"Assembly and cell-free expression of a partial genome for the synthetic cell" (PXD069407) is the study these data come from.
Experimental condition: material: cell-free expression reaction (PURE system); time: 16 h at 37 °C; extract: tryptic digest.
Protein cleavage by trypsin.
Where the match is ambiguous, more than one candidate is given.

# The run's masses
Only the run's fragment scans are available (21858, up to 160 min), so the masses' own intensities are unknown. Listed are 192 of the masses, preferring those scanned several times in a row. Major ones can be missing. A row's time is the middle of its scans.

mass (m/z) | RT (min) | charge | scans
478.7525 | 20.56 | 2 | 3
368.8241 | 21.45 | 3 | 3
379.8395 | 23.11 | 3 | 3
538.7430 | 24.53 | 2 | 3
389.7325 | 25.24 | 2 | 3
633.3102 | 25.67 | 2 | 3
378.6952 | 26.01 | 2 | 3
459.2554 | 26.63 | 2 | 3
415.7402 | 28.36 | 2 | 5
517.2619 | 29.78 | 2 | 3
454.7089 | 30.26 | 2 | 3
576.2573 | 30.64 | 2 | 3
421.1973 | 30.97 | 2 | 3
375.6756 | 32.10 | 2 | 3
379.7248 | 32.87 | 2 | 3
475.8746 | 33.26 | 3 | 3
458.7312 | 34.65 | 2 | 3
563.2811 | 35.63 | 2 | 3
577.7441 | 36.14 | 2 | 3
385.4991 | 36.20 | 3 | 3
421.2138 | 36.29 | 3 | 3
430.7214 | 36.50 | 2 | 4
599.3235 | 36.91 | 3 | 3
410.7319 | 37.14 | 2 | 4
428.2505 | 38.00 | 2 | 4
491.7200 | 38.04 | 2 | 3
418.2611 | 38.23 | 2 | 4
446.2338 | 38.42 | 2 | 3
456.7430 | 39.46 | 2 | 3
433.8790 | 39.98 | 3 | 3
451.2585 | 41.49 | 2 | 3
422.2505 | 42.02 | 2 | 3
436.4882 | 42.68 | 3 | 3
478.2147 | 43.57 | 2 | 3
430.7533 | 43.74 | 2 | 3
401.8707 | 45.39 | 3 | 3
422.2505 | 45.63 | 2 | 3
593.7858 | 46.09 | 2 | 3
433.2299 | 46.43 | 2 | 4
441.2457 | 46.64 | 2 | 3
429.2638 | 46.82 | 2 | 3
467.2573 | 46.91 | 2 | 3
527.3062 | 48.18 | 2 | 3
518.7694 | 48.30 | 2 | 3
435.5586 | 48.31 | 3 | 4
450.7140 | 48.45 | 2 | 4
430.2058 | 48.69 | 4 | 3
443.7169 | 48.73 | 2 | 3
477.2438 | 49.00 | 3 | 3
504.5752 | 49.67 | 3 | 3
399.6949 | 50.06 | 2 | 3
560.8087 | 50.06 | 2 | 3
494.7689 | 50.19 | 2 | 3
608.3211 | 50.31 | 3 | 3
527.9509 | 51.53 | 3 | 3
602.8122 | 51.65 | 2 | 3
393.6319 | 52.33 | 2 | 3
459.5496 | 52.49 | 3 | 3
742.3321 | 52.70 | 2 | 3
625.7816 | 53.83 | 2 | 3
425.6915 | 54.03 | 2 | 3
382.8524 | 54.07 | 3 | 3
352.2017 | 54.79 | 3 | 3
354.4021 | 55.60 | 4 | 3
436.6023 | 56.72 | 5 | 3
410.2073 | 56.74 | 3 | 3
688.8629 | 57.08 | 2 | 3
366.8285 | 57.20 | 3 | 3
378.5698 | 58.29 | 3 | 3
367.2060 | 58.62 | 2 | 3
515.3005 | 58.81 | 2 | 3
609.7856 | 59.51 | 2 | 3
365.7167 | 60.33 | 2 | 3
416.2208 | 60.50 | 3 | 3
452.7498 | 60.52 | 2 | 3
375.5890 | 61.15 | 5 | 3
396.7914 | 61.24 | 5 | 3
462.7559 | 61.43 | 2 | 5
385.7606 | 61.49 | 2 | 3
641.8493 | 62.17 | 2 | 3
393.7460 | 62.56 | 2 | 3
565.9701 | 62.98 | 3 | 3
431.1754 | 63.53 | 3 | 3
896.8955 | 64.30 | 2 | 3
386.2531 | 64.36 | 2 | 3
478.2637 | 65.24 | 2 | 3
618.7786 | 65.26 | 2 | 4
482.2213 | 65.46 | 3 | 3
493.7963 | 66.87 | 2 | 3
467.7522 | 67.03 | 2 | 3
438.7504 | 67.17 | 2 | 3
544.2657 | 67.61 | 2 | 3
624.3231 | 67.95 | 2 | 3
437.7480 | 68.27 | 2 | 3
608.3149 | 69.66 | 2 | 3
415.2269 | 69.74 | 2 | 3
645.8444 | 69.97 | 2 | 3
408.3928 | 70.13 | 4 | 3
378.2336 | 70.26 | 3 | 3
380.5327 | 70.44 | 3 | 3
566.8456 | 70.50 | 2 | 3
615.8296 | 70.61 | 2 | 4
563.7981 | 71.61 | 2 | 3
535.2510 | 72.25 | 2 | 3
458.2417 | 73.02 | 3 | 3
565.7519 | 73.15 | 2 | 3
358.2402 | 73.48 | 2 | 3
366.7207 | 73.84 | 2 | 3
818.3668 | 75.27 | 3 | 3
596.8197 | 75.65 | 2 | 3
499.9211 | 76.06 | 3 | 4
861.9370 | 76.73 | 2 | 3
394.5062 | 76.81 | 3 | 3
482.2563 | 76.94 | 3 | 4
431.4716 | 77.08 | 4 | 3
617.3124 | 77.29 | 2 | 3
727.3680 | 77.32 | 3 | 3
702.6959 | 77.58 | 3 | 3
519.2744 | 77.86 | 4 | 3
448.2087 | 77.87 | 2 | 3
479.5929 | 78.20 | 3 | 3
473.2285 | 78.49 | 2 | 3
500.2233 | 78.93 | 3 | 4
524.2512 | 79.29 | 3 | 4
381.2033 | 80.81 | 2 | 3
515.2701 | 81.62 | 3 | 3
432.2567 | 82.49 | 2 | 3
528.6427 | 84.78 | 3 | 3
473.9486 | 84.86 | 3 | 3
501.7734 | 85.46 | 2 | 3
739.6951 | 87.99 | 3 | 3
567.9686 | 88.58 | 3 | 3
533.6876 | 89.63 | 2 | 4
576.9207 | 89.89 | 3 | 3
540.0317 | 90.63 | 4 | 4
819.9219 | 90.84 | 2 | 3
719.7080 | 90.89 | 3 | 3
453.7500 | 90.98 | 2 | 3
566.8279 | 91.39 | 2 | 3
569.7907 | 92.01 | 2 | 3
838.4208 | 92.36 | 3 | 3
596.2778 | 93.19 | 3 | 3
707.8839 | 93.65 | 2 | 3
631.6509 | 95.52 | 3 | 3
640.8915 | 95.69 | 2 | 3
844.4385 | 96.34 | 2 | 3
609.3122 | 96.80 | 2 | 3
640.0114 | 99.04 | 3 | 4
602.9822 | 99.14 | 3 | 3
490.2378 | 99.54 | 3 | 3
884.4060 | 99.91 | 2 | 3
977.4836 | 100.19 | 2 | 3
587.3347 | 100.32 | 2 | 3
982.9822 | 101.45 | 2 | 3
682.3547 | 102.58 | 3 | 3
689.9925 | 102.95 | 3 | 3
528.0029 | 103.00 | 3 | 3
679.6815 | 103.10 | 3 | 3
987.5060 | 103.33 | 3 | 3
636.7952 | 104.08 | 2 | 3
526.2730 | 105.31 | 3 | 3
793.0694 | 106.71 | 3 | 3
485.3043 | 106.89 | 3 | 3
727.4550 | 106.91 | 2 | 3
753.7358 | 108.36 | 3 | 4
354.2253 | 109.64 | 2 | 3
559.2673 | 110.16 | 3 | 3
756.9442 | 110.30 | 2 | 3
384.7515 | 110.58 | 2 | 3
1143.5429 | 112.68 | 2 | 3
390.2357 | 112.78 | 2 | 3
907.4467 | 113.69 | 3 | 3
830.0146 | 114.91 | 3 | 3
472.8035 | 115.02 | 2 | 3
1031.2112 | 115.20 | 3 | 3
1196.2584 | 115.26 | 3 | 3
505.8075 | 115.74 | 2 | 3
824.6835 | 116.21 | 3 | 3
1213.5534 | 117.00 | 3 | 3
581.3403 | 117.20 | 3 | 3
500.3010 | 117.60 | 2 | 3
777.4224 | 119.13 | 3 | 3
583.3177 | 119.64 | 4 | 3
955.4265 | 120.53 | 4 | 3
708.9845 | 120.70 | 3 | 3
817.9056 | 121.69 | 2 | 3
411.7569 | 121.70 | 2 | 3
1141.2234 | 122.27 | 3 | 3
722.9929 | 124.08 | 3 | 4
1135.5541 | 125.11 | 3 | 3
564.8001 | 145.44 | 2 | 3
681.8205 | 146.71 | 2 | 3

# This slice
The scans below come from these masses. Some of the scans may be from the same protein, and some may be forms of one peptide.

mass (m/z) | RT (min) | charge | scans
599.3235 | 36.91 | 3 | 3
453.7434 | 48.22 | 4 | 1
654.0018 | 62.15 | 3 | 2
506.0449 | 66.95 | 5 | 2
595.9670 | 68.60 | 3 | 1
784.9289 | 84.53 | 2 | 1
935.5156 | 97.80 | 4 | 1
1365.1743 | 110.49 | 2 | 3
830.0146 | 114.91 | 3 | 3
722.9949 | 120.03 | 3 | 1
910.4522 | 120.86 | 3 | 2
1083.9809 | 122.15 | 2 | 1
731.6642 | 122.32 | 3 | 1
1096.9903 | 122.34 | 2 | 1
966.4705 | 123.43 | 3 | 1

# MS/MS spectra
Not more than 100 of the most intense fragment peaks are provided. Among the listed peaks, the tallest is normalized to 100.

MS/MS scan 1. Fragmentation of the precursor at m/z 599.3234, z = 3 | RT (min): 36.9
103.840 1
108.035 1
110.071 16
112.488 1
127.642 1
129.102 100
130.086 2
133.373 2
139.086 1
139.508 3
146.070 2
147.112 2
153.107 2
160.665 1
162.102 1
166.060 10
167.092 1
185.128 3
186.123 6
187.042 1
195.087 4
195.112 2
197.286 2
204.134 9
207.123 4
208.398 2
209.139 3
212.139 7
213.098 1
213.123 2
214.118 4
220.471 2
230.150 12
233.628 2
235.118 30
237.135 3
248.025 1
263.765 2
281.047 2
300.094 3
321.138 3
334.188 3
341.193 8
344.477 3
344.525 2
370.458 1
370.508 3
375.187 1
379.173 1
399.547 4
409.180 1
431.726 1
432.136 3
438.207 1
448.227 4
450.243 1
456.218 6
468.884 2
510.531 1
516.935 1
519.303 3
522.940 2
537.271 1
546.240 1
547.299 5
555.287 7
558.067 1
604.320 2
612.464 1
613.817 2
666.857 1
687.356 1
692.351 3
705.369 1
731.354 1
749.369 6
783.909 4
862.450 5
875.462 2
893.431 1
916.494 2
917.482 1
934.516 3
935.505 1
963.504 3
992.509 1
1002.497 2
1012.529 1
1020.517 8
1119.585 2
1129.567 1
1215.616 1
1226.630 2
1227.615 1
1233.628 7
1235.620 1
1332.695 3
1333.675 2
Peptide: TKPHVNVGTIGHVDHGK
Probability correct: 0.99
Protein: Elongation factor Tu 1 (tufA, P0CE47, Escherichia coli)
Ions assigned:
* 110.071 = imm. H
* 129.102 = y1-H2O
* 130.086 = y1-NH3
* 147.112 = y1
* 186.123 = y2-H2O
* 204.134 = y2
* 212.139 = b2-H2O
* 213.123 = b2-NH3
* 230.150 = b2
* 334.188 = internal-PHV
* 341.193 = y3
* 375.187 = y7²⁺
* 409.180 = internal-GHVD
* 431.726 = y8²⁺
* 438.207 = y4-H2O
* 448.227 = internal-PHVN
* 450.243 = internal-HVNV
* 456.218 = y4
* 522.940 = y15³⁺
* 537.271 = y5-H2O
* 547.299 = internal-PHVNV
* 555.287 = y5
* 604.320 = internal-PHVNVG
* 666.857 = y13²⁺
* 692.351 = y6
* 731.354 = y7-H2O
* 749.369 = y7
* 783.909 = y15²⁺
* 862.450 = y8
* 916.494 = b9-H2O
* 917.482 = b9-NH3
* 934.516 = b9
* 963.504 = y9
* 1002.497 = y10-H2O
* 1020.517 = y10
* 1119.585 = y11
* 1215.616 = y12-H2O
* 1233.628 = y12
* 1332.695 = y13

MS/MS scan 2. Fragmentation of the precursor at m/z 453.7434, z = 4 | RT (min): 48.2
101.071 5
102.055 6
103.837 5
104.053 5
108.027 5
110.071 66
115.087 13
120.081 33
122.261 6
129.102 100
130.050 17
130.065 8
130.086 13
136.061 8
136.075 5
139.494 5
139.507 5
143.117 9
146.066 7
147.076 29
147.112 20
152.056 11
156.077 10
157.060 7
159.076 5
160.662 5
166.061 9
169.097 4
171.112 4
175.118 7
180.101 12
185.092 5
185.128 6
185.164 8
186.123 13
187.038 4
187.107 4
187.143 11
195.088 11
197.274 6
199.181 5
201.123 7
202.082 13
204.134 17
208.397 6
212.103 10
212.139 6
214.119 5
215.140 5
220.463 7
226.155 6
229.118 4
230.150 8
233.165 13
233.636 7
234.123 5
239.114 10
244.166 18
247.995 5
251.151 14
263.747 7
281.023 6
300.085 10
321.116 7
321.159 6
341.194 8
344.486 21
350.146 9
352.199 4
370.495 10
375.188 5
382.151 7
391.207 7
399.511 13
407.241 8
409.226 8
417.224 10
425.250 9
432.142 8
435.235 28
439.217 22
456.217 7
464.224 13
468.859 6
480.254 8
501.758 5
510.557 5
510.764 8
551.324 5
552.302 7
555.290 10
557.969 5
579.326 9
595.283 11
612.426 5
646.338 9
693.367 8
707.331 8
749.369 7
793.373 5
Peptide: TKPH[+15.9949]VNVGTIGHVDHGK
Probability correct: 0.40
Competing matches: TKP[+15.9949]HVNVGTIGHVDHGK (prob. 0.30)
The peaks do not settle the modification site.
Protein: Elongation factor Tu 1 (tufA, P0CE47, Escherichia coli), if the peptide is right
Ions assigned, taking the likeliest candidate:
* 110.071 = imm. H
* 129.102 = y1-H2O
* 130.086 = y1-NH3
* 147.112 = y1
* 186.123 = y2-H2O
* 187.107 = y2-NH3
* 204.134 = y2
* 212.139 = b2-H2O
* 230.150 = b2
* 341.194 = y3
* 375.188 = y7²⁺
* 407.241 = internal-IGHV
* 456.217 = y4
* 464.224 = internal-PH[+15.9949]VN
* 480.254 = b4
* 501.758 = y10-H2O²⁺
* 510.764 = y10²⁺
* 552.302 = b11-NH3²⁺
* 555.290 = y5
* 579.326 = b5
* 693.367 = b6
* 749.369 = y7

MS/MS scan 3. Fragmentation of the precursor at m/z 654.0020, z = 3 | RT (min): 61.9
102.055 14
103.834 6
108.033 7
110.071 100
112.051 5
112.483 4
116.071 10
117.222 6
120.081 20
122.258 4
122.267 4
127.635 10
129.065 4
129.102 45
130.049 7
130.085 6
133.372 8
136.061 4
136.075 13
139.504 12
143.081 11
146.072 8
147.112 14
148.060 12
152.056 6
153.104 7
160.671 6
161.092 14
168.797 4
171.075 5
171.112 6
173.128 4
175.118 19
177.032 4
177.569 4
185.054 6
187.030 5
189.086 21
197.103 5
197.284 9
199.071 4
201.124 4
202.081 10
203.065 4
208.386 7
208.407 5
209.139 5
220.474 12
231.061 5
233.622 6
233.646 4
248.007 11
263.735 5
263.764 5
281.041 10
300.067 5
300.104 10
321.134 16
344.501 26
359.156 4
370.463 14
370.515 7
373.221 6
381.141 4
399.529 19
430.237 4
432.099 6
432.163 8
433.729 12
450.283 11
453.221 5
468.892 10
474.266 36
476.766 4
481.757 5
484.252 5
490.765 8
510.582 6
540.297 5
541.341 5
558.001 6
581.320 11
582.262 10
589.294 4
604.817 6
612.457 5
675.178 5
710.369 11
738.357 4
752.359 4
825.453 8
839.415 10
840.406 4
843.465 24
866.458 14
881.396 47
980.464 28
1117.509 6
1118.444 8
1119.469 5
Peptide: RGITINTSHVEYDTPTR
Probability correct: 0.99
Protein: Elongation factor Tu 1 (tufA, P0CE47, Escherichia coli)
Ions assigned:
* 102.055 = imm. E
* 110.071 = imm. H
* 136.075 = imm. Y
* 175.118 = y1
* 197.103 = b2-NH3
* 373.221 = y3
* 474.266 = y4
* 481.757 = b9-H2O²⁺
* 490.765 = b9²⁺
* 540.297 = b10²⁺
* 541.341 = b5
* 589.294 = y5
* 604.817 = b11²⁺
* 752.359 = y6
* 825.453 = b8-H2O
* 843.465 = b8
* 881.396 = y7
* 980.464 = y8
* 1117.509 = y9

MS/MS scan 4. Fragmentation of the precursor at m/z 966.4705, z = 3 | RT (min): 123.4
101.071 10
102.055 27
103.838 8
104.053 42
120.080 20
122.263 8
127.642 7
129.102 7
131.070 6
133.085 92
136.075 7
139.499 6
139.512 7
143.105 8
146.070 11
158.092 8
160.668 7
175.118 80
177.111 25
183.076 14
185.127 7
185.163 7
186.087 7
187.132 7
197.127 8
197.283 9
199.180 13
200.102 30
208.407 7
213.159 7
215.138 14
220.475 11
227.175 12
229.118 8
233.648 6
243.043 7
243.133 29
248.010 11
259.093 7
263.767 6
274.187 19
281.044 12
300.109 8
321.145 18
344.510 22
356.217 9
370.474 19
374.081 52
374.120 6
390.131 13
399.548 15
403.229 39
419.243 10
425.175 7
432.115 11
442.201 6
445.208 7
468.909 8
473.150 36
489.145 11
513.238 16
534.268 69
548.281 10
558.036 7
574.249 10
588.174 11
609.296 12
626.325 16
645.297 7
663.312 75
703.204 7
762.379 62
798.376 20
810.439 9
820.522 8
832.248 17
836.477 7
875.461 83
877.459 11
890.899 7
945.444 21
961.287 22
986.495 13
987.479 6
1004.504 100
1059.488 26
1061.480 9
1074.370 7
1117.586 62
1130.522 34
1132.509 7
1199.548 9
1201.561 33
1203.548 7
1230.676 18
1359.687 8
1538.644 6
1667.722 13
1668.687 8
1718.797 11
Peptide: IVFLNKCDM[+15.9949]VDDEELLELVEMEVR
Probability correct: 0.99
Protein: Elongation factor Tu 1 (tufA, P0CE47, Escherichia coli)
Ions assigned:
* 102.055 = imm. E
* 104.053 = imm. M
* 120.080 = imm. F
* 158.092 = y1-NH3
* 175.118 = y1
* 185.163 = a2
* 199.180 = internal-LL-CO
* 213.159 = b2
* 215.138 = internal-EL-CO
* 227.175 = internal-LL
* 229.118 = internal-VE
* 243.133 = internal-EL
* 259.093 = internal-EE
* 274.187 = y2
* 356.217 = internal-ELL
* 374.120 = internal-DEE
* 390.131 = internal-EME
* 403.229 = y3
* 489.145 = internal-DDEE
* 534.268 = y4
* 645.297 = y5-H2O
* 663.312 = y5
* 762.379 = y6
* 875.461 = y7
* 890.899 = b15²⁺
* 986.495 = y8-H2O
* 987.479 = y8-NH3
* 1004.504 = y8
* 1117.586 = y9
* 1230.676 = y10
* 1667.722 = b14
* 1718.797 = y14

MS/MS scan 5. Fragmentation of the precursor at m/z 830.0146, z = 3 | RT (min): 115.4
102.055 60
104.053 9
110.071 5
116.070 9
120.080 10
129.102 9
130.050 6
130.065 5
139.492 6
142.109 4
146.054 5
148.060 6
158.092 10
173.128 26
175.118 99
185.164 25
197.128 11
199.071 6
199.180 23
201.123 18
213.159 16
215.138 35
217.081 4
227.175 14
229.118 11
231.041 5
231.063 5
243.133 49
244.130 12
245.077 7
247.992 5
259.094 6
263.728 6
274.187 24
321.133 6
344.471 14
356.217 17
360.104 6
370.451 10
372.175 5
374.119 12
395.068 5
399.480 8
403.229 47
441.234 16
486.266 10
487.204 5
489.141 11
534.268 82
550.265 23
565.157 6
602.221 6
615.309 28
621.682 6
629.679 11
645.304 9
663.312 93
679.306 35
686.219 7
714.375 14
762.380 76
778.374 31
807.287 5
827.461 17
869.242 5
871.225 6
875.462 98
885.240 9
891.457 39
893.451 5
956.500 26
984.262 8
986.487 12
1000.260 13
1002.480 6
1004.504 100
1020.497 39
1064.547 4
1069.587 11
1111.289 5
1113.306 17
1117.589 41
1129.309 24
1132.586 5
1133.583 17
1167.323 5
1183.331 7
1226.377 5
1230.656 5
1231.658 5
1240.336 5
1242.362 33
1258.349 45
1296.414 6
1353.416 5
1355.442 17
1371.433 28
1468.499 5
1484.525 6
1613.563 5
Relative to scan 4, the neutral mass is about 409.37 Da lighter. The peaks in common include that scan's y2, y3, y4, y5, y6, y7, y8 and y9. Shifted by that mass: that scan's b14 to 1258.349 (b8 here).
Peptide: C[+305.0682]DM[+15.9949]VDDEELLELVEMEVR
Probability correct: 0.85
Protein: Elongation factor Tu 1 (tufA, P0CE47, Escherichia coli)
Ions assigned:
* 102.055 = imm. E
* 104.053 = imm. M
* 158.092 = y1-NH3
* 175.118 = y1
* 185.164 = internal-LV-CO
* 199.180 = internal-LL-CO
* 201.123 = internal-VE-CO
* 213.159 = internal-LV
* 215.138 = internal-EL-CO
* 217.081 = internal-DE-CO
* 227.175 = internal-LL
* 229.118 = internal-VE
* 243.133 = internal-EL
* 245.077 = internal-DE
* 259.094 = internal-EE
* 274.187 = y2
* 356.217 = internal-ELL
* 360.104 = internal-DDE
* 372.175 = internal-EEL
* 374.119 = internal-DEE
* 403.229 = y3
* 487.204 = internal-DEEL
* 534.268 = y4
* 645.304 = y5-H2O
* 663.312 = y5
* 762.380 = y6
* 875.462 = y7
* 885.240 = b5
* 986.487 = y8-H2O
* 1000.260 = b6
* 1004.504 = y8
* 1111.289 = b7-H2O
* 1117.589 = y9
* 1129.309 = b7
* 1240.336 = b8-H2O
* 1258.349 = b8
* 1353.416 = b9-H2O
* 1371.433 = b9
* 1484.525 = b10
* 1613.563 = b11

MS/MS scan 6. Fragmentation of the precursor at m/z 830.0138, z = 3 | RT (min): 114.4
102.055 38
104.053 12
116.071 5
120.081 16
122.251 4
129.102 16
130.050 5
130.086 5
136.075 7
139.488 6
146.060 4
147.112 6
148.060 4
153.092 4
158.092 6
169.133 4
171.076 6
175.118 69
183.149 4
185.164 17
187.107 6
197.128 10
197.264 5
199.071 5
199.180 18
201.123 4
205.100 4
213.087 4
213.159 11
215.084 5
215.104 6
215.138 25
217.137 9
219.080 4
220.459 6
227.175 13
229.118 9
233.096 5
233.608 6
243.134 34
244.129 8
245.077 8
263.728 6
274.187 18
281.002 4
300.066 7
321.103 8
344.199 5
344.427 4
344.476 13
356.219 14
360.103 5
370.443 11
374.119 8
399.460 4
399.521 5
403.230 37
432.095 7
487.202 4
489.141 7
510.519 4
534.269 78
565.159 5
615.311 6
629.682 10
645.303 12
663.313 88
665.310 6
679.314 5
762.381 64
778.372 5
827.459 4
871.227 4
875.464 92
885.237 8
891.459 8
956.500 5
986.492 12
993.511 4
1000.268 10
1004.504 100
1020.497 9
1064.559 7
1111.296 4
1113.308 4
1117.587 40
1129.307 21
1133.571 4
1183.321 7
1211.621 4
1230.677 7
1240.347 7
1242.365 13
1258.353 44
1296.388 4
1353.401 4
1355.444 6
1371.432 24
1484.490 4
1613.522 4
Same precursor as scan 5. Recurring here: scan 5's y2, y3, y4, y5, y6, y7, y8 and y9.
Peptide: C[+305.0682]DM[+15.9949]VDDEELLELVEMEVR
Probability correct: 0.85
Protein: Elongation factor Tu 1 (tufA, P0CE47, Escherichia coli)
Ions assigned:
* 102.055 = imm. E
* 104.053 = imm. M
* 158.092 = y1-NH3
* 175.118 = y1
* 185.164 = internal-LV-CO
* 187.107 = internal-VD-CO
* 199.180 = internal-LL-CO
* 201.123 = internal-VE-CO
* 213.159 = internal-LV
* 215.104 = internal-VD
* 215.138 = internal-EL-CO
* 227.175 = internal-LL
* 229.118 = internal-VE
* 243.134 = internal-EL
* 245.077 = internal-DE
* 274.187 = y2
* 356.219 = internal-ELL
* 360.103 = internal-DDE
* 374.119 = internal-DEE
* 403.230 = y3
* 487.202 = internal-DEEL
* 534.269 = y4
* 645.303 = y5-H2O
* 663.313 = y5
* 762.381 = y6
* 875.464 = y7
* 885.237 = b5
* 986.492 = y8-H2O
* 1000.268 = b6
* 1004.504 = y8
* 1111.296 = b7-H2O
* 1117.587 = y9
* 1129.307 = b7
* 1230.677 = y10
* 1240.347 = b8-H2O
* 1258.353 = b8
* 1371.432 = b9

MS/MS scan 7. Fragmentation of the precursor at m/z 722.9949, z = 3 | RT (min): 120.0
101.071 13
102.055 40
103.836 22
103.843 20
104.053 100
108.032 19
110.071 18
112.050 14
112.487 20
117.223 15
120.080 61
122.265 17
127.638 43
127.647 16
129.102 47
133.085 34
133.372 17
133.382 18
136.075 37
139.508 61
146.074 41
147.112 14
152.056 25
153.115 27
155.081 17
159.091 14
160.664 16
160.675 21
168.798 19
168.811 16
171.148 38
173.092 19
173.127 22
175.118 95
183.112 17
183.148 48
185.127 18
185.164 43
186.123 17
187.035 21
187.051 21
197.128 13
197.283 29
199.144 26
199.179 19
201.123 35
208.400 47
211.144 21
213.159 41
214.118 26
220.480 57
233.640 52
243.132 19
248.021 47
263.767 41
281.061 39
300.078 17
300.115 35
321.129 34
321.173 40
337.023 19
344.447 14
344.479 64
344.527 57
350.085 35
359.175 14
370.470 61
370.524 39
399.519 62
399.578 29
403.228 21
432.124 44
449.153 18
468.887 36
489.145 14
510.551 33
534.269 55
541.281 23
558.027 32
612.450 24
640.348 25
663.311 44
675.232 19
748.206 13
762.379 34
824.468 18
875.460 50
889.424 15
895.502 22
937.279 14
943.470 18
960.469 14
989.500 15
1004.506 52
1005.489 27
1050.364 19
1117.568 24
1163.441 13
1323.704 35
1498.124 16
Compared with scan 6, this peptide measures about 321.06 Da lighter. Shared peaks include scan 6's y1, y3, y4, y5, y6, y7 and y8. Shifted by that mass: that scan's b8 to 937.279, b9 to 1050.364.
Peptide: CDMVDDEELLELVEMEVR
Probability correct: 0.99
Protein: Elongation factor Tu 1 (tufA, P0CE47, Escherichia coli)
Ions assigned:
* 102.055 = imm. E
* 104.053 = imm. M
* 175.118 = y1
* 350.085 = b3
* 403.228 = y3
* 449.153 = b4
* 534.269 = y4
* 663.311 = y5
* 762.379 = y6
* 875.460 = y7
* 937.279 = b8
* 1004.506 = y8
* 1050.364 = b9
* 1163.441 = b10

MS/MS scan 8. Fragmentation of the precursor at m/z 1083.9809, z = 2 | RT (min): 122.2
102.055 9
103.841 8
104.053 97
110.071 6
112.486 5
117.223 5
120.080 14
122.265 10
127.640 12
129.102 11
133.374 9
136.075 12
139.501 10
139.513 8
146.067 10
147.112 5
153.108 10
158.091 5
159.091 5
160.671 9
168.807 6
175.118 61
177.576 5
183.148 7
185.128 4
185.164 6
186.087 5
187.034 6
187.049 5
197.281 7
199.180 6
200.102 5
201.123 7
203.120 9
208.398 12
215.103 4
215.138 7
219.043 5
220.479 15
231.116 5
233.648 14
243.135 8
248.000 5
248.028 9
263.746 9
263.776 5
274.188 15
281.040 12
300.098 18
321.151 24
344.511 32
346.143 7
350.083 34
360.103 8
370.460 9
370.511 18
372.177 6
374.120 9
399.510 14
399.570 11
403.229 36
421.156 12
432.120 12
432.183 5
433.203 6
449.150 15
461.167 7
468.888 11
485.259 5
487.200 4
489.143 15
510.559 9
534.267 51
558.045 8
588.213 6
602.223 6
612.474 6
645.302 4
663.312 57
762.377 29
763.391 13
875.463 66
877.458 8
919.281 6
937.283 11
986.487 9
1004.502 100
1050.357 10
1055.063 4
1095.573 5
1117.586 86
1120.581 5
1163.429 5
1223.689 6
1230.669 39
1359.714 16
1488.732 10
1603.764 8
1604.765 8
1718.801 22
The same neutral mass as scan 7, in a different charge state, but 2 min later. Recurring here: scan 7's b9, y1, y3, y4, y5, y6, y7 and y8.
Peptide: CDMVDDEELLELVEMEVR
Probability correct: 0.99
Protein: Elongation factor Tu 1 (tufA, P0CE47, Escherichia coli)
Ions assigned:
* 102.055 = imm. E
* 104.053 = imm. M
* 158.091 = y1-NH3
* 175.118 = y1
* 203.120 = internal-MV-CO
* 215.103 = internal-VD
* 215.138 = internal-EL-CO
* 219.043 = b2
* 231.116 = internal-MV
* 243.135 = internal-EL
* 274.188 = y2
* 346.143 = internal-DMV
* 350.083 = b3
* 360.103 = internal-DDE
* 372.177 = internal-EEL
* 374.120 = internal-DEE
* 403.229 = y3
* 421.156 = a4
* 449.150 = b4
* 461.167 = internal-DMVD
* 485.259 = internal-EELL
* 487.200 = internal-DEEL
* 489.143 = internal-DDEE
* 534.267 = y4
* 645.302 = y5-H2O
* 663.312 = y5
* 762.377 = y6
* 875.463 = y7
* 919.281 = b8-H2O
* 937.283 = b8
* 986.487 = y8-H2O
* 1004.502 = y8
* 1050.357 = b9
* 1117.586 = y9
* 1230.669 = y10
* 1359.714 = y11
* 1488.732 = y12
* 1603.764 = y13
* 1604.765 = y13 isotope
* 1718.801 = y14

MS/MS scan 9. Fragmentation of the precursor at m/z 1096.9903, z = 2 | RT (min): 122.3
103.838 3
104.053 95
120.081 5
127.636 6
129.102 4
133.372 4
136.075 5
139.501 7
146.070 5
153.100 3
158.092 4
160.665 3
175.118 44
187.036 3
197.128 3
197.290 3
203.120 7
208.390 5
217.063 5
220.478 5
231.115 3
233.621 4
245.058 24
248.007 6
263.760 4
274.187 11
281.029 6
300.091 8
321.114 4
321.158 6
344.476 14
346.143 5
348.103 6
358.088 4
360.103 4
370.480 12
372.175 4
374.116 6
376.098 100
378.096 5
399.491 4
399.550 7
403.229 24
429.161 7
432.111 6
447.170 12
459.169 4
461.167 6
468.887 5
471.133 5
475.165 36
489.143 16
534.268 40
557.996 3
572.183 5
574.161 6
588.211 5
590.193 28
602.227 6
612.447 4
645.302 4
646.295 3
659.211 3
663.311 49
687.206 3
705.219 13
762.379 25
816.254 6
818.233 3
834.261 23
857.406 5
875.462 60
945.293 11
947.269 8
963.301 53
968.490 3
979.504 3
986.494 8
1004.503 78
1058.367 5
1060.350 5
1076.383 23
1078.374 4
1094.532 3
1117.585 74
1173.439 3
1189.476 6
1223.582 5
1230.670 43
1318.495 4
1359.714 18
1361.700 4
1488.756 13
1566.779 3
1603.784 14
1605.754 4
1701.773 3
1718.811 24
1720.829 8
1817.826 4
Relative to scan 7, this peptide measures about 26.00 Da heavier. Recurring here: that scan's y1, y3, y4, y5, y6, y7 and y8. Shifted by that mass: that scan's b3 to 376.098, b4 to 475.165, b8 to 963.301, b9 to 1076.383.
Peptide: [+26.0157]-CDMVDDEELLELVEMEVR
Probability correct: 0.90
Protein: Elongation factor Tu 1 (tufA, P0CE47, Escherichia coli)
Ions assigned:
* 104.053 = imm. M
* 158.092 = y1-NH3
* 175.118 = y1
* 203.120 = internal-MV-CO
* 217.063 = a2
* 231.115 = internal-MV
* 245.058 = b2
* 274.187 = y2
* 346.143 = internal-DMV
* 348.103 = a3
* 358.088 = b3-H2O
* 360.103 = internal-DDE
* 372.175 = internal-EEL
* 374.116 = internal-DEE
* 376.098 = b3
* 403.229 = y3
* 447.170 = a4
* 459.169 = internal-VDDE
* 461.167 = internal-DMVD
* 475.165 = b4
* 489.143 = internal-DDEE
* 534.268 = y4
* 572.183 = b5-H2O
* 590.193 = b5
* 645.302 = y5-H2O
* 663.311 = y5
* 687.206 = b6-H2O
* 705.219 = b6
* 762.379 = y6
* 816.254 = b7-H2O
* 834.261 = b7
* 875.462 = y7
* 945.293 = b8-H2O
* 963.301 = b8
* 986.494 = y8-H2O
* 1004.503 = y8
* 1058.367 = b9-H2O
* 1076.383 = b9
* 1117.585 = y9
* 1189.476 = b10
* 1230.670 = y10
* 1359.714 = y11
* 1488.756 = y12
* 1603.784 = y13
* 1701.773 = y14-NH3
* 1718.811 = y14

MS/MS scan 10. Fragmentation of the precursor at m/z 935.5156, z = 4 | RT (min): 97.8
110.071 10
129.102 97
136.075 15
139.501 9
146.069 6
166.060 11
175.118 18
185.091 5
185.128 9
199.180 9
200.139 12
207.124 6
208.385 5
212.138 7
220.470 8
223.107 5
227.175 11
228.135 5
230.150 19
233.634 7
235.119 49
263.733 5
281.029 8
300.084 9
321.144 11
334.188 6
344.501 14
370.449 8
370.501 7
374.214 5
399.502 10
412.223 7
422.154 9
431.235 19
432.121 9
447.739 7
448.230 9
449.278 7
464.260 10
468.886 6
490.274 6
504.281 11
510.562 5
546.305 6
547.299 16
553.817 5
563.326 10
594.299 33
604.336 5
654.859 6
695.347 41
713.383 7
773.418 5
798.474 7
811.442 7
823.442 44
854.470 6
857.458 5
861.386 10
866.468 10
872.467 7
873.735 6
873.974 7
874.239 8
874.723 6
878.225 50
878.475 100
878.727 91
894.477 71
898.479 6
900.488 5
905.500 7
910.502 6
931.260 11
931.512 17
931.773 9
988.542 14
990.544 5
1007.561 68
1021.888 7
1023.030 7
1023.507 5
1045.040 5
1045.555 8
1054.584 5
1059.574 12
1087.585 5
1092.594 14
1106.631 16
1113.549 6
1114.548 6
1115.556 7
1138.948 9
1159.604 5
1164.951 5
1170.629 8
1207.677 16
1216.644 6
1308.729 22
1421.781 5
Peptide: none found

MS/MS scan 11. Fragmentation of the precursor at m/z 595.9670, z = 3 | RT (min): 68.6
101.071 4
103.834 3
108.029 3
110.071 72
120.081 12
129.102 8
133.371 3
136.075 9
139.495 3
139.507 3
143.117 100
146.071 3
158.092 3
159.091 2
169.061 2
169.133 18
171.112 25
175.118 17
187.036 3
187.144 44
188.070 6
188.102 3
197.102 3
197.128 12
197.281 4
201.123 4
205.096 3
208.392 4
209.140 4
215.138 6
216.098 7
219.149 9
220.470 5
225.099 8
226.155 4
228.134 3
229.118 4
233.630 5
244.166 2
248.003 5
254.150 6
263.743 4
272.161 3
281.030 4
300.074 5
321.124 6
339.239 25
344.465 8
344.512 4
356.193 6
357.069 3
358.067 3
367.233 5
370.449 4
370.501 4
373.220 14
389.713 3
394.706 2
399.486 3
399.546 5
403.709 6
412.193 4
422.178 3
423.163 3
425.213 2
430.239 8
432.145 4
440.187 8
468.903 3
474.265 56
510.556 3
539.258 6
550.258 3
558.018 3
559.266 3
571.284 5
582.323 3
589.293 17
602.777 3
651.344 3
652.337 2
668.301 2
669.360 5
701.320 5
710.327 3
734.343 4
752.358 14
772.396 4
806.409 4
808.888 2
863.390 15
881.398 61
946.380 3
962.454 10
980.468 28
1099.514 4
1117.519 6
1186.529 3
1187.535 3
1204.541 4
Relative to scan 3, this peptide measures about 174.10 Da lighter. The peaks in common include that scan's y1, y3, y4, y5, y6, y7, y8 and y9. Moved by the same mass, divided by the ion's charge: scan 3's b8 to 669.360 (b7 here), b9²⁺ to 403.709 (b8²⁺ here).
Peptide: GITINT[-18.0106]SHVEYDTPTR
Probability correct: 0.80
Protein: Elongation factor Tu 1 (tufA, P0CE47, Escherichia coli), if the peptide is right
Ions assigned:
* 110.071 = imm. H
* 136.075 = imm. Y
* 143.117 = a2
* 158.092 = y1-NH3
* 171.112 = b2
* 175.118 = y1
* 187.144 = internal-IT-CO
* 197.102 = internal-SH-CO
* 197.128 = internal-IT-H2O
* 201.123 = internal-VE-CO
* 215.138 = internal-IT
* 225.099 = internal-SH
* 228.134 = internal-IN
* 229.118 = internal-VE
* 244.166 = a3
* 254.150 = b3-H2O
* 272.161 = b3
* 356.193 = y3-NH3
* 367.233 = b4-H2O
* 373.220 = y3
* 394.706 = b8-H2O²⁺
* 403.709 = b8²⁺
* 422.178 = internal-NT[-18.0106]SH
* 474.265 = y4
* 539.258 = y14³⁺
* 550.258 = y9-H2O²⁺
* 559.266 = y9²⁺
* 571.284 = y5-H2O
* 582.323 = b6
* 589.293 = y5
* 602.777 = y10²⁺
* 651.344 = b7-H2O
* 652.337 = b7-NH3
* 669.360 = b7
* 701.320 = y12²⁺
* 734.343 = y6-H2O
* 752.358 = y6
* 806.409 = b8
* 863.390 = y7-H2O
* 881.398 = y7
* 962.454 = y8-H2O
* 980.468 = y8
* 1099.514 = y9-H2O
* 1117.519 = y9
* 1186.529 = y10-H2O
* 1187.535 = y10-NH3
* 1204.541 = y10

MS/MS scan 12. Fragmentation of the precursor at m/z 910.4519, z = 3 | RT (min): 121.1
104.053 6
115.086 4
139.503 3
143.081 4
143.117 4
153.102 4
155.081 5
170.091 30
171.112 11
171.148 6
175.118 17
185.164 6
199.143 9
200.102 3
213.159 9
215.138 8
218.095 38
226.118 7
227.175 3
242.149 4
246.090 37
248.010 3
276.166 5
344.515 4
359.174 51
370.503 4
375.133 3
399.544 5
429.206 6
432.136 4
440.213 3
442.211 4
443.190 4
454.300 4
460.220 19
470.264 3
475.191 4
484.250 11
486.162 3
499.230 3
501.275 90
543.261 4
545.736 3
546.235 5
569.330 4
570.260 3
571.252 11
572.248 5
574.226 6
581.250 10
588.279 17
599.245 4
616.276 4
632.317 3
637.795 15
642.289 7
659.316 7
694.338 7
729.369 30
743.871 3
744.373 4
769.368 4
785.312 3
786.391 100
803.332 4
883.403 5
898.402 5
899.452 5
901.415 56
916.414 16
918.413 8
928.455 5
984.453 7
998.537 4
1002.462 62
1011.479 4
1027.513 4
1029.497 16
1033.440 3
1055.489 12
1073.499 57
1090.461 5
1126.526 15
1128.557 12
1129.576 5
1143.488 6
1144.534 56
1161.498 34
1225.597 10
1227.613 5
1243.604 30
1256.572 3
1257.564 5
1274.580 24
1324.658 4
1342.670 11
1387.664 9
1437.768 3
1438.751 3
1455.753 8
Peptide: NMITGAAQMDGAILVVAATDGPMPQTR
Probability correct: 0.99
Protein: Elongation factor Tu 1 (tufA, P0CE47, Escherichia coli)
Ions assigned:
* 104.053 = imm. M
* 115.086 = internal-AA-CO
* 143.081 = internal-AA
* 143.117 = internal-VA-CO
* 155.081 = internal-GP
* 171.112 = internal-VA
* 171.148 = internal-VV-CO
* 175.118 = y1
* 185.164 = internal-LV-CO
* 199.143 = internal-VV
* 200.102 = internal-AQ
* 213.159 = internal-LV
* 215.138 = internal-IT
* 218.095 = a2
* 226.118 = internal-PQ
* 227.175 = internal-IL
* 242.149 = internal-GAI
* 246.090 = b2
* 276.166 = y2
* 359.174 = b3
* 375.133 = internal-QMD
* 442.211 = b4-H2O
* 443.190 = b4-NH3
* 460.220 = b4
* 484.250 = y4-NH3
* 499.230 = b5-H2O
* 501.275 = y4
* 571.252 = b6-NH3
* 588.279 = b6
* 632.317 = y5
* 642.289 = b7-NH3
* 659.316 = b7
* 729.369 = y6
* 769.368 = b8-H2O
* 786.391 = y7
* 883.403 = y8-H2O
* 901.415 = y8
* 918.413 = b9
* 984.453 = y9-H2O
* 1002.462 = y9
* 1033.440 = b10
* 1055.489 = y10-H2O
* 1073.499 = y10
* 1090.461 = b11
* 1126.526 = y11-H2O
* 1143.488 = b12-H2O
* 1144.534 = y11
* 1161.498 = b12
* 1225.597 = y12-H2O
* 1243.604 = y12
* 1256.572 = b13-H2O
* 1257.564 = b13-NH3
* 1274.580 = b13
* 1324.658 = y13-H2O
* 1342.670 = y13
* 1387.664 = b14
* 1455.753 = y14

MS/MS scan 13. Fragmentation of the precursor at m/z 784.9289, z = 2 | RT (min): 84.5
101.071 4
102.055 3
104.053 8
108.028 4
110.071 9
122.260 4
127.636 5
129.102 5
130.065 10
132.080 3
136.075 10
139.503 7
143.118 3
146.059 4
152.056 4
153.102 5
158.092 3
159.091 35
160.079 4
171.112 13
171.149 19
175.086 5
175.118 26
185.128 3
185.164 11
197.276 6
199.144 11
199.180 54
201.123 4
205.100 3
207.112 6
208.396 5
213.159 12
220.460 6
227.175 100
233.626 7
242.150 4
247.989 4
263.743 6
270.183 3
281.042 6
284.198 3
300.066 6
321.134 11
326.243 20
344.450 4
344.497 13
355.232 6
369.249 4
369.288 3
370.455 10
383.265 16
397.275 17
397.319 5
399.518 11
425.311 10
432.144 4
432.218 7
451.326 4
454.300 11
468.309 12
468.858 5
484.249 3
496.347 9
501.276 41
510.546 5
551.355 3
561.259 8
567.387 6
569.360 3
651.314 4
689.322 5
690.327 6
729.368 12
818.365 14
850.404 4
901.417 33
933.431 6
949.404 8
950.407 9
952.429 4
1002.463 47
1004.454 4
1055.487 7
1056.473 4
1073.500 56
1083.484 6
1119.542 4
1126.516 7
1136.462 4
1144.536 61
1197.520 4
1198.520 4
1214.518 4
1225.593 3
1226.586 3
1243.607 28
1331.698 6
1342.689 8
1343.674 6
Relative to scan 12, this peptide measures about 1160.49 Da lighter. Shared peaks include that scan's y1, y4, y6, y8, y9, y10, y11 and y12. Moved by the same mass: that scan's b14 to 227.175 (b2 here).
Peptide: ILVVAATDGPMPQTR
Probability correct: 0.99
Protein: Elongation factor Tu 1 (tufA, P0CE47, Escherichia coli)
Ions assigned:
* 101.071 = imm. Q
* 104.053 = imm. M
* 143.118 = internal-VA-CO
* 158.092 = y1-NH3
* 171.112 = internal-VA
* 171.149 = internal-VV-CO
* 175.118 = y1
* 185.164 = internal-LV-CO
* 199.144 = internal-VV
* 199.180 = a2
* 213.159 = internal-LV
* 227.175 = b2
* 242.150 = internal-VAA
* 326.243 = b3
* 383.265 = internal-LVVA
* 397.319 = a4
* 425.311 = b4
* 484.249 = y4-NH3
* 496.347 = b5
* 501.276 = y4
* 567.387 = b6
* 729.368 = y6
* 901.417 = y8
* 1002.463 = y9
* 1055.487 = y10-H2O
* 1056.473 = y10-NH3
* 1073.500 = y10
* 1144.536 = y11
* 1225.593 = y12-H2O
* 1226.586 = y12-NH3
* 1243.607 = y12

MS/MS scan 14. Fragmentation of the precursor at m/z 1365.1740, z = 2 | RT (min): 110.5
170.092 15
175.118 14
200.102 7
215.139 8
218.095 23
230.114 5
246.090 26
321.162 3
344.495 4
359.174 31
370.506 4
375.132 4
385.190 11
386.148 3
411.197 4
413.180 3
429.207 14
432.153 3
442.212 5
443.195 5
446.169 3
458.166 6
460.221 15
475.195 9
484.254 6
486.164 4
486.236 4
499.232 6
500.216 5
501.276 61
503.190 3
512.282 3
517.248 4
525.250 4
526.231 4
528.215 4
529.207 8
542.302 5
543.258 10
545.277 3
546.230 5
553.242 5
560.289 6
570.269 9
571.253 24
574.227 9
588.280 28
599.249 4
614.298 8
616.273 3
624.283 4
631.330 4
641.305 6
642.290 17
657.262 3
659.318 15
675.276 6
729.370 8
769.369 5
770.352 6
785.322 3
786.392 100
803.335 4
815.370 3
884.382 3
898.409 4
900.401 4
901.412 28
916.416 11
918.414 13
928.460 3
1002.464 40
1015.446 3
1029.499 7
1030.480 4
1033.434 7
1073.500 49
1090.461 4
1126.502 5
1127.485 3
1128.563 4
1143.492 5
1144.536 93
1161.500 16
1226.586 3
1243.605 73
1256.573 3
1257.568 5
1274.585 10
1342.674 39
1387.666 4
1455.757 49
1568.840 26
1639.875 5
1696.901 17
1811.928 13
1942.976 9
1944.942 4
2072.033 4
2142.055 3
The same neutral mass as scan 12, in a different charge state, but 11 min earlier. Shared peaks include that scan's y7, y8, y9, y10, y11, y12, y13 and y14.
Peptide: NMITGAAQMDGAILVVAATDGPMPQTR
Probability correct: 0.99
Protein: Elongation factor Tu 1 (tufA, P0CE47, Escherichia coli)
Ions assigned:
* 175.118 = y1
* 200.102 = internal-AQ
* 215.139 = internal-IT
* 218.095 = a2
* 230.114 = internal-QT
* 246.090 = b2
* 359.174 = b3
* 375.132 = internal-QMD
* 432.153 = internal-QMDG
* 442.212 = b4-H2O
* 443.195 = b4-NH3
* 446.169 = internal-AQMD
* 460.221 = b4
* 484.254 = y4-NH3
* 499.232 = b5-H2O
* 500.216 = b5-NH3
* 501.276 = y4
* 570.269 = b6-H2O
* 571.253 = b6-NH3
* 588.280 = b6
* 641.305 = b7-H2O
* 642.290 = b7-NH3
* 659.318 = b7
* 729.370 = y6
* 769.369 = b8-H2O
* 770.352 = b8-NH3
* 786.392 = y7
* 884.382 = y8-NH3
* 900.401 = b9-H2O
* 901.412 = y8
* 918.414 = b9
* 1002.464 = y9
* 1033.434 = b10
* 1073.500 = y10
* 1090.461 = b11
* 1143.492 = b12-H2O
* 1144.536 = y11
* 1161.500 = b12
* 1226.586 = y12-NH3
* 1243.605 = y12
* 1256.573 = b13-H2O
* 1274.585 = b13
* 1342.674 = y13
* 1387.666 = b14
* 1455.757 = y14
* 1568.840 = y15
* 1639.875 = y16
* 1696.901 = y17
* 1811.928 = y18
* 1942.976 = y19
* 2142.055 = y21

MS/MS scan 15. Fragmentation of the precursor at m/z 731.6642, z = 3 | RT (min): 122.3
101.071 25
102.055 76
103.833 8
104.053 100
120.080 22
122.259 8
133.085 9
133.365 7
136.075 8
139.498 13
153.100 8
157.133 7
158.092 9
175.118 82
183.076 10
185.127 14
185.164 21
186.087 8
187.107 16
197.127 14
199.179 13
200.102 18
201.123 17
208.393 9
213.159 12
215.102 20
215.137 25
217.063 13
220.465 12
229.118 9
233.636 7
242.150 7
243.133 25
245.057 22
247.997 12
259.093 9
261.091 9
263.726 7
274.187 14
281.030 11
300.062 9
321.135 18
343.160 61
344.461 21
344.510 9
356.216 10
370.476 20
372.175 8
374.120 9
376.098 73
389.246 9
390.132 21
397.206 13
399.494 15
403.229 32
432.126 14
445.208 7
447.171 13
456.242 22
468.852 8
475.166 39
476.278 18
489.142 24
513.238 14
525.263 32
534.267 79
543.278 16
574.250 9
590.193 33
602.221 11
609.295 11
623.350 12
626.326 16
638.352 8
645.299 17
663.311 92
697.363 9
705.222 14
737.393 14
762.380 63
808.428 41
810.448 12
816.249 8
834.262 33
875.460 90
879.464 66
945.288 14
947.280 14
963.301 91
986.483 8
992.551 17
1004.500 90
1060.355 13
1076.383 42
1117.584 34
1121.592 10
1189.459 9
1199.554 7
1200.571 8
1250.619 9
The same neutral mass as scan 9, in a different charge state and at about the same time. The peaks in common include that scan's y2, y3, y4, y5, y6, y7, y8 and y9.
Peptide: [+26.0157]-CDMVDDEELLELVEMEVR
Probability correct: 0.85
Protein: Elongation factor Tu 1 (tufA, P0CE47, Escherichia coli)
Ions assigned:
* 102.055 = imm. E
* 104.053 = imm. M
* 158.092 = y1-NH3
* 175.118 = y1
* 185.164 = internal-LV-CO
* 187.107 = internal-VD-CO
* 201.123 = internal-VE-CO
* 213.159 = internal-LV
* 215.102 = internal-VD
* 215.137 = internal-EL-CO
* 217.063 = a2
* 229.118 = internal-VE
* 243.133 = internal-EL
* 245.057 = b2
* 259.093 = internal-EE
* 261.091 = internal-EM
* 274.187 = y2
* 356.216 = internal-ELL
* 372.175 = internal-EEL
* 374.120 = internal-DEE
* 376.098 = b3
* 390.132 = internal-EME
* 403.229 = y3
* 447.171 = a4
* 475.166 = b4
* 489.142 = internal-DDEE
* 534.267 = y4
* 590.193 = b5
* 645.299 = y5-H2O
* 663.311 = y5
* 705.222 = b6
* 762.380 = y6
* 816.249 = b7-H2O
* 834.262 = b7
* 875.460 = y7
* 945.288 = b8-H2O
* 963.301 = b8
* 986.483 = y8-H2O
* 1004.500 = y8
* 1076.383 = b9
* 1117.584 = y9
* 1189.459 = b10

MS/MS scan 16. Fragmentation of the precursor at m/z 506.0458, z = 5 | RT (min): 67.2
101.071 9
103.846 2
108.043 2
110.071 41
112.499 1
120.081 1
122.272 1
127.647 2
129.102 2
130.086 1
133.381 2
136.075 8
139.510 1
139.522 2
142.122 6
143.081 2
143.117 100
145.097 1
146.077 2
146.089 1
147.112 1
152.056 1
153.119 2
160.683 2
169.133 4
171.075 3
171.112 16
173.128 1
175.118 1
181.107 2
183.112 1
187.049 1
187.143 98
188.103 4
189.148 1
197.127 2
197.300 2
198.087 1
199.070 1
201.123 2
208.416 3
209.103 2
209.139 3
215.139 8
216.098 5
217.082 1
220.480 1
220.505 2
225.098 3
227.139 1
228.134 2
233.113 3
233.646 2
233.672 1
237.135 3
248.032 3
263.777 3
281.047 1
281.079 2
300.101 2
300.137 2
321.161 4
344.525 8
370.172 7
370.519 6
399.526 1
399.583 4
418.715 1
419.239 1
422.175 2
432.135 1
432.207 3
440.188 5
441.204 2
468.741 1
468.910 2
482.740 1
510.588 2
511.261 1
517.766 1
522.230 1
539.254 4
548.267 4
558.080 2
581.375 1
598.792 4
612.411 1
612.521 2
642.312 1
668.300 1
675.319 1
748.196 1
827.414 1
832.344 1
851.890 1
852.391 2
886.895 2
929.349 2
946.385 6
Peptide: GITINTSHVEYDTPTRHYAHVD
Probability correct: 0.60
Protein: Elongation factor Tu 1 (tufA, P0CE47, Escherichia coli), if the peptide is right
Ions assigned:
* 110.071 = imm. H
* 136.075 = imm. Y
* 143.117 = a2
* 171.112 = b2
* 233.113 = y2
* 370.172 = y3
* 399.526 = y10³⁺
* 440.188 = internal-NTSH
* 441.204 = y4
* 517.766 = b10-H2O²⁺
* 539.254 = y9-H2O²⁺
* 548.267 = y9²⁺
* 598.792 = y10²⁺
* 851.890 = y14²⁺
* 852.391 = y14²⁺ isotope

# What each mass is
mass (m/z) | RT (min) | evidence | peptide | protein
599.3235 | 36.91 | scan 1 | TKPHVNVGTIGHVDHGK | tufA
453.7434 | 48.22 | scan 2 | TKPH[+15.9949]VNVGTIGHVDHGK (only a guess) | tufA, if the peptide is right
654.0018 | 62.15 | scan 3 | RGITINTSHVEYDTPTR | tufA
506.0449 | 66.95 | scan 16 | GITINTSHVEYDTPTRHYAHVD (uncertain) | tufA, if the peptide is right
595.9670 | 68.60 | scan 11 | GITINT[-18.0106]SHVEYDTPTR (uncertain) | tufA, if the peptide is right
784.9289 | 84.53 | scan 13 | ILVVAATDGPMPQTR | tufA
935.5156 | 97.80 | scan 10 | not assigned | -
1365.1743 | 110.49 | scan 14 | NMITGAAQMDGAILVVAATDGPMPQTR | tufA
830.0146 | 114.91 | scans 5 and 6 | C[+305.0682]DM[+15.9949]VDDEELLELVEMEVR | tufA
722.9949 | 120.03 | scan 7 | CDMVDDEELLELVEMEVR | tufA
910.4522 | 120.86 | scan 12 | NMITGAAQMDGAILVVAATDGPMPQTR | tufA
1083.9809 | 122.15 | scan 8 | CDMVDDEELLELVEMEVR | tufA
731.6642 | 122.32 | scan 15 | [+26.0157]-CDMVDDEELLELVEMEVR | tufA
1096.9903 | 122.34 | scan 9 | [+26.0157]-CDMVDDEELLELVEMEVR | tufA
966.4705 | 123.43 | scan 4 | IVFLNKCDM[+15.9949]VDDEELLELVEMEVR | tufA

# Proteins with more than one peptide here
- Scans 1, 3, 4, 5, 6, 7, 8, 9, 12, 13, 14 and 15: 6 peptides of Elongation factor Tu 1 (tufA, P0CE47, Escherichia coli). These scans cover residues 9-25, 59-75, 91-117 and 132-155 of its 394 residues. Scans 2, 11 and 16 may belong here too.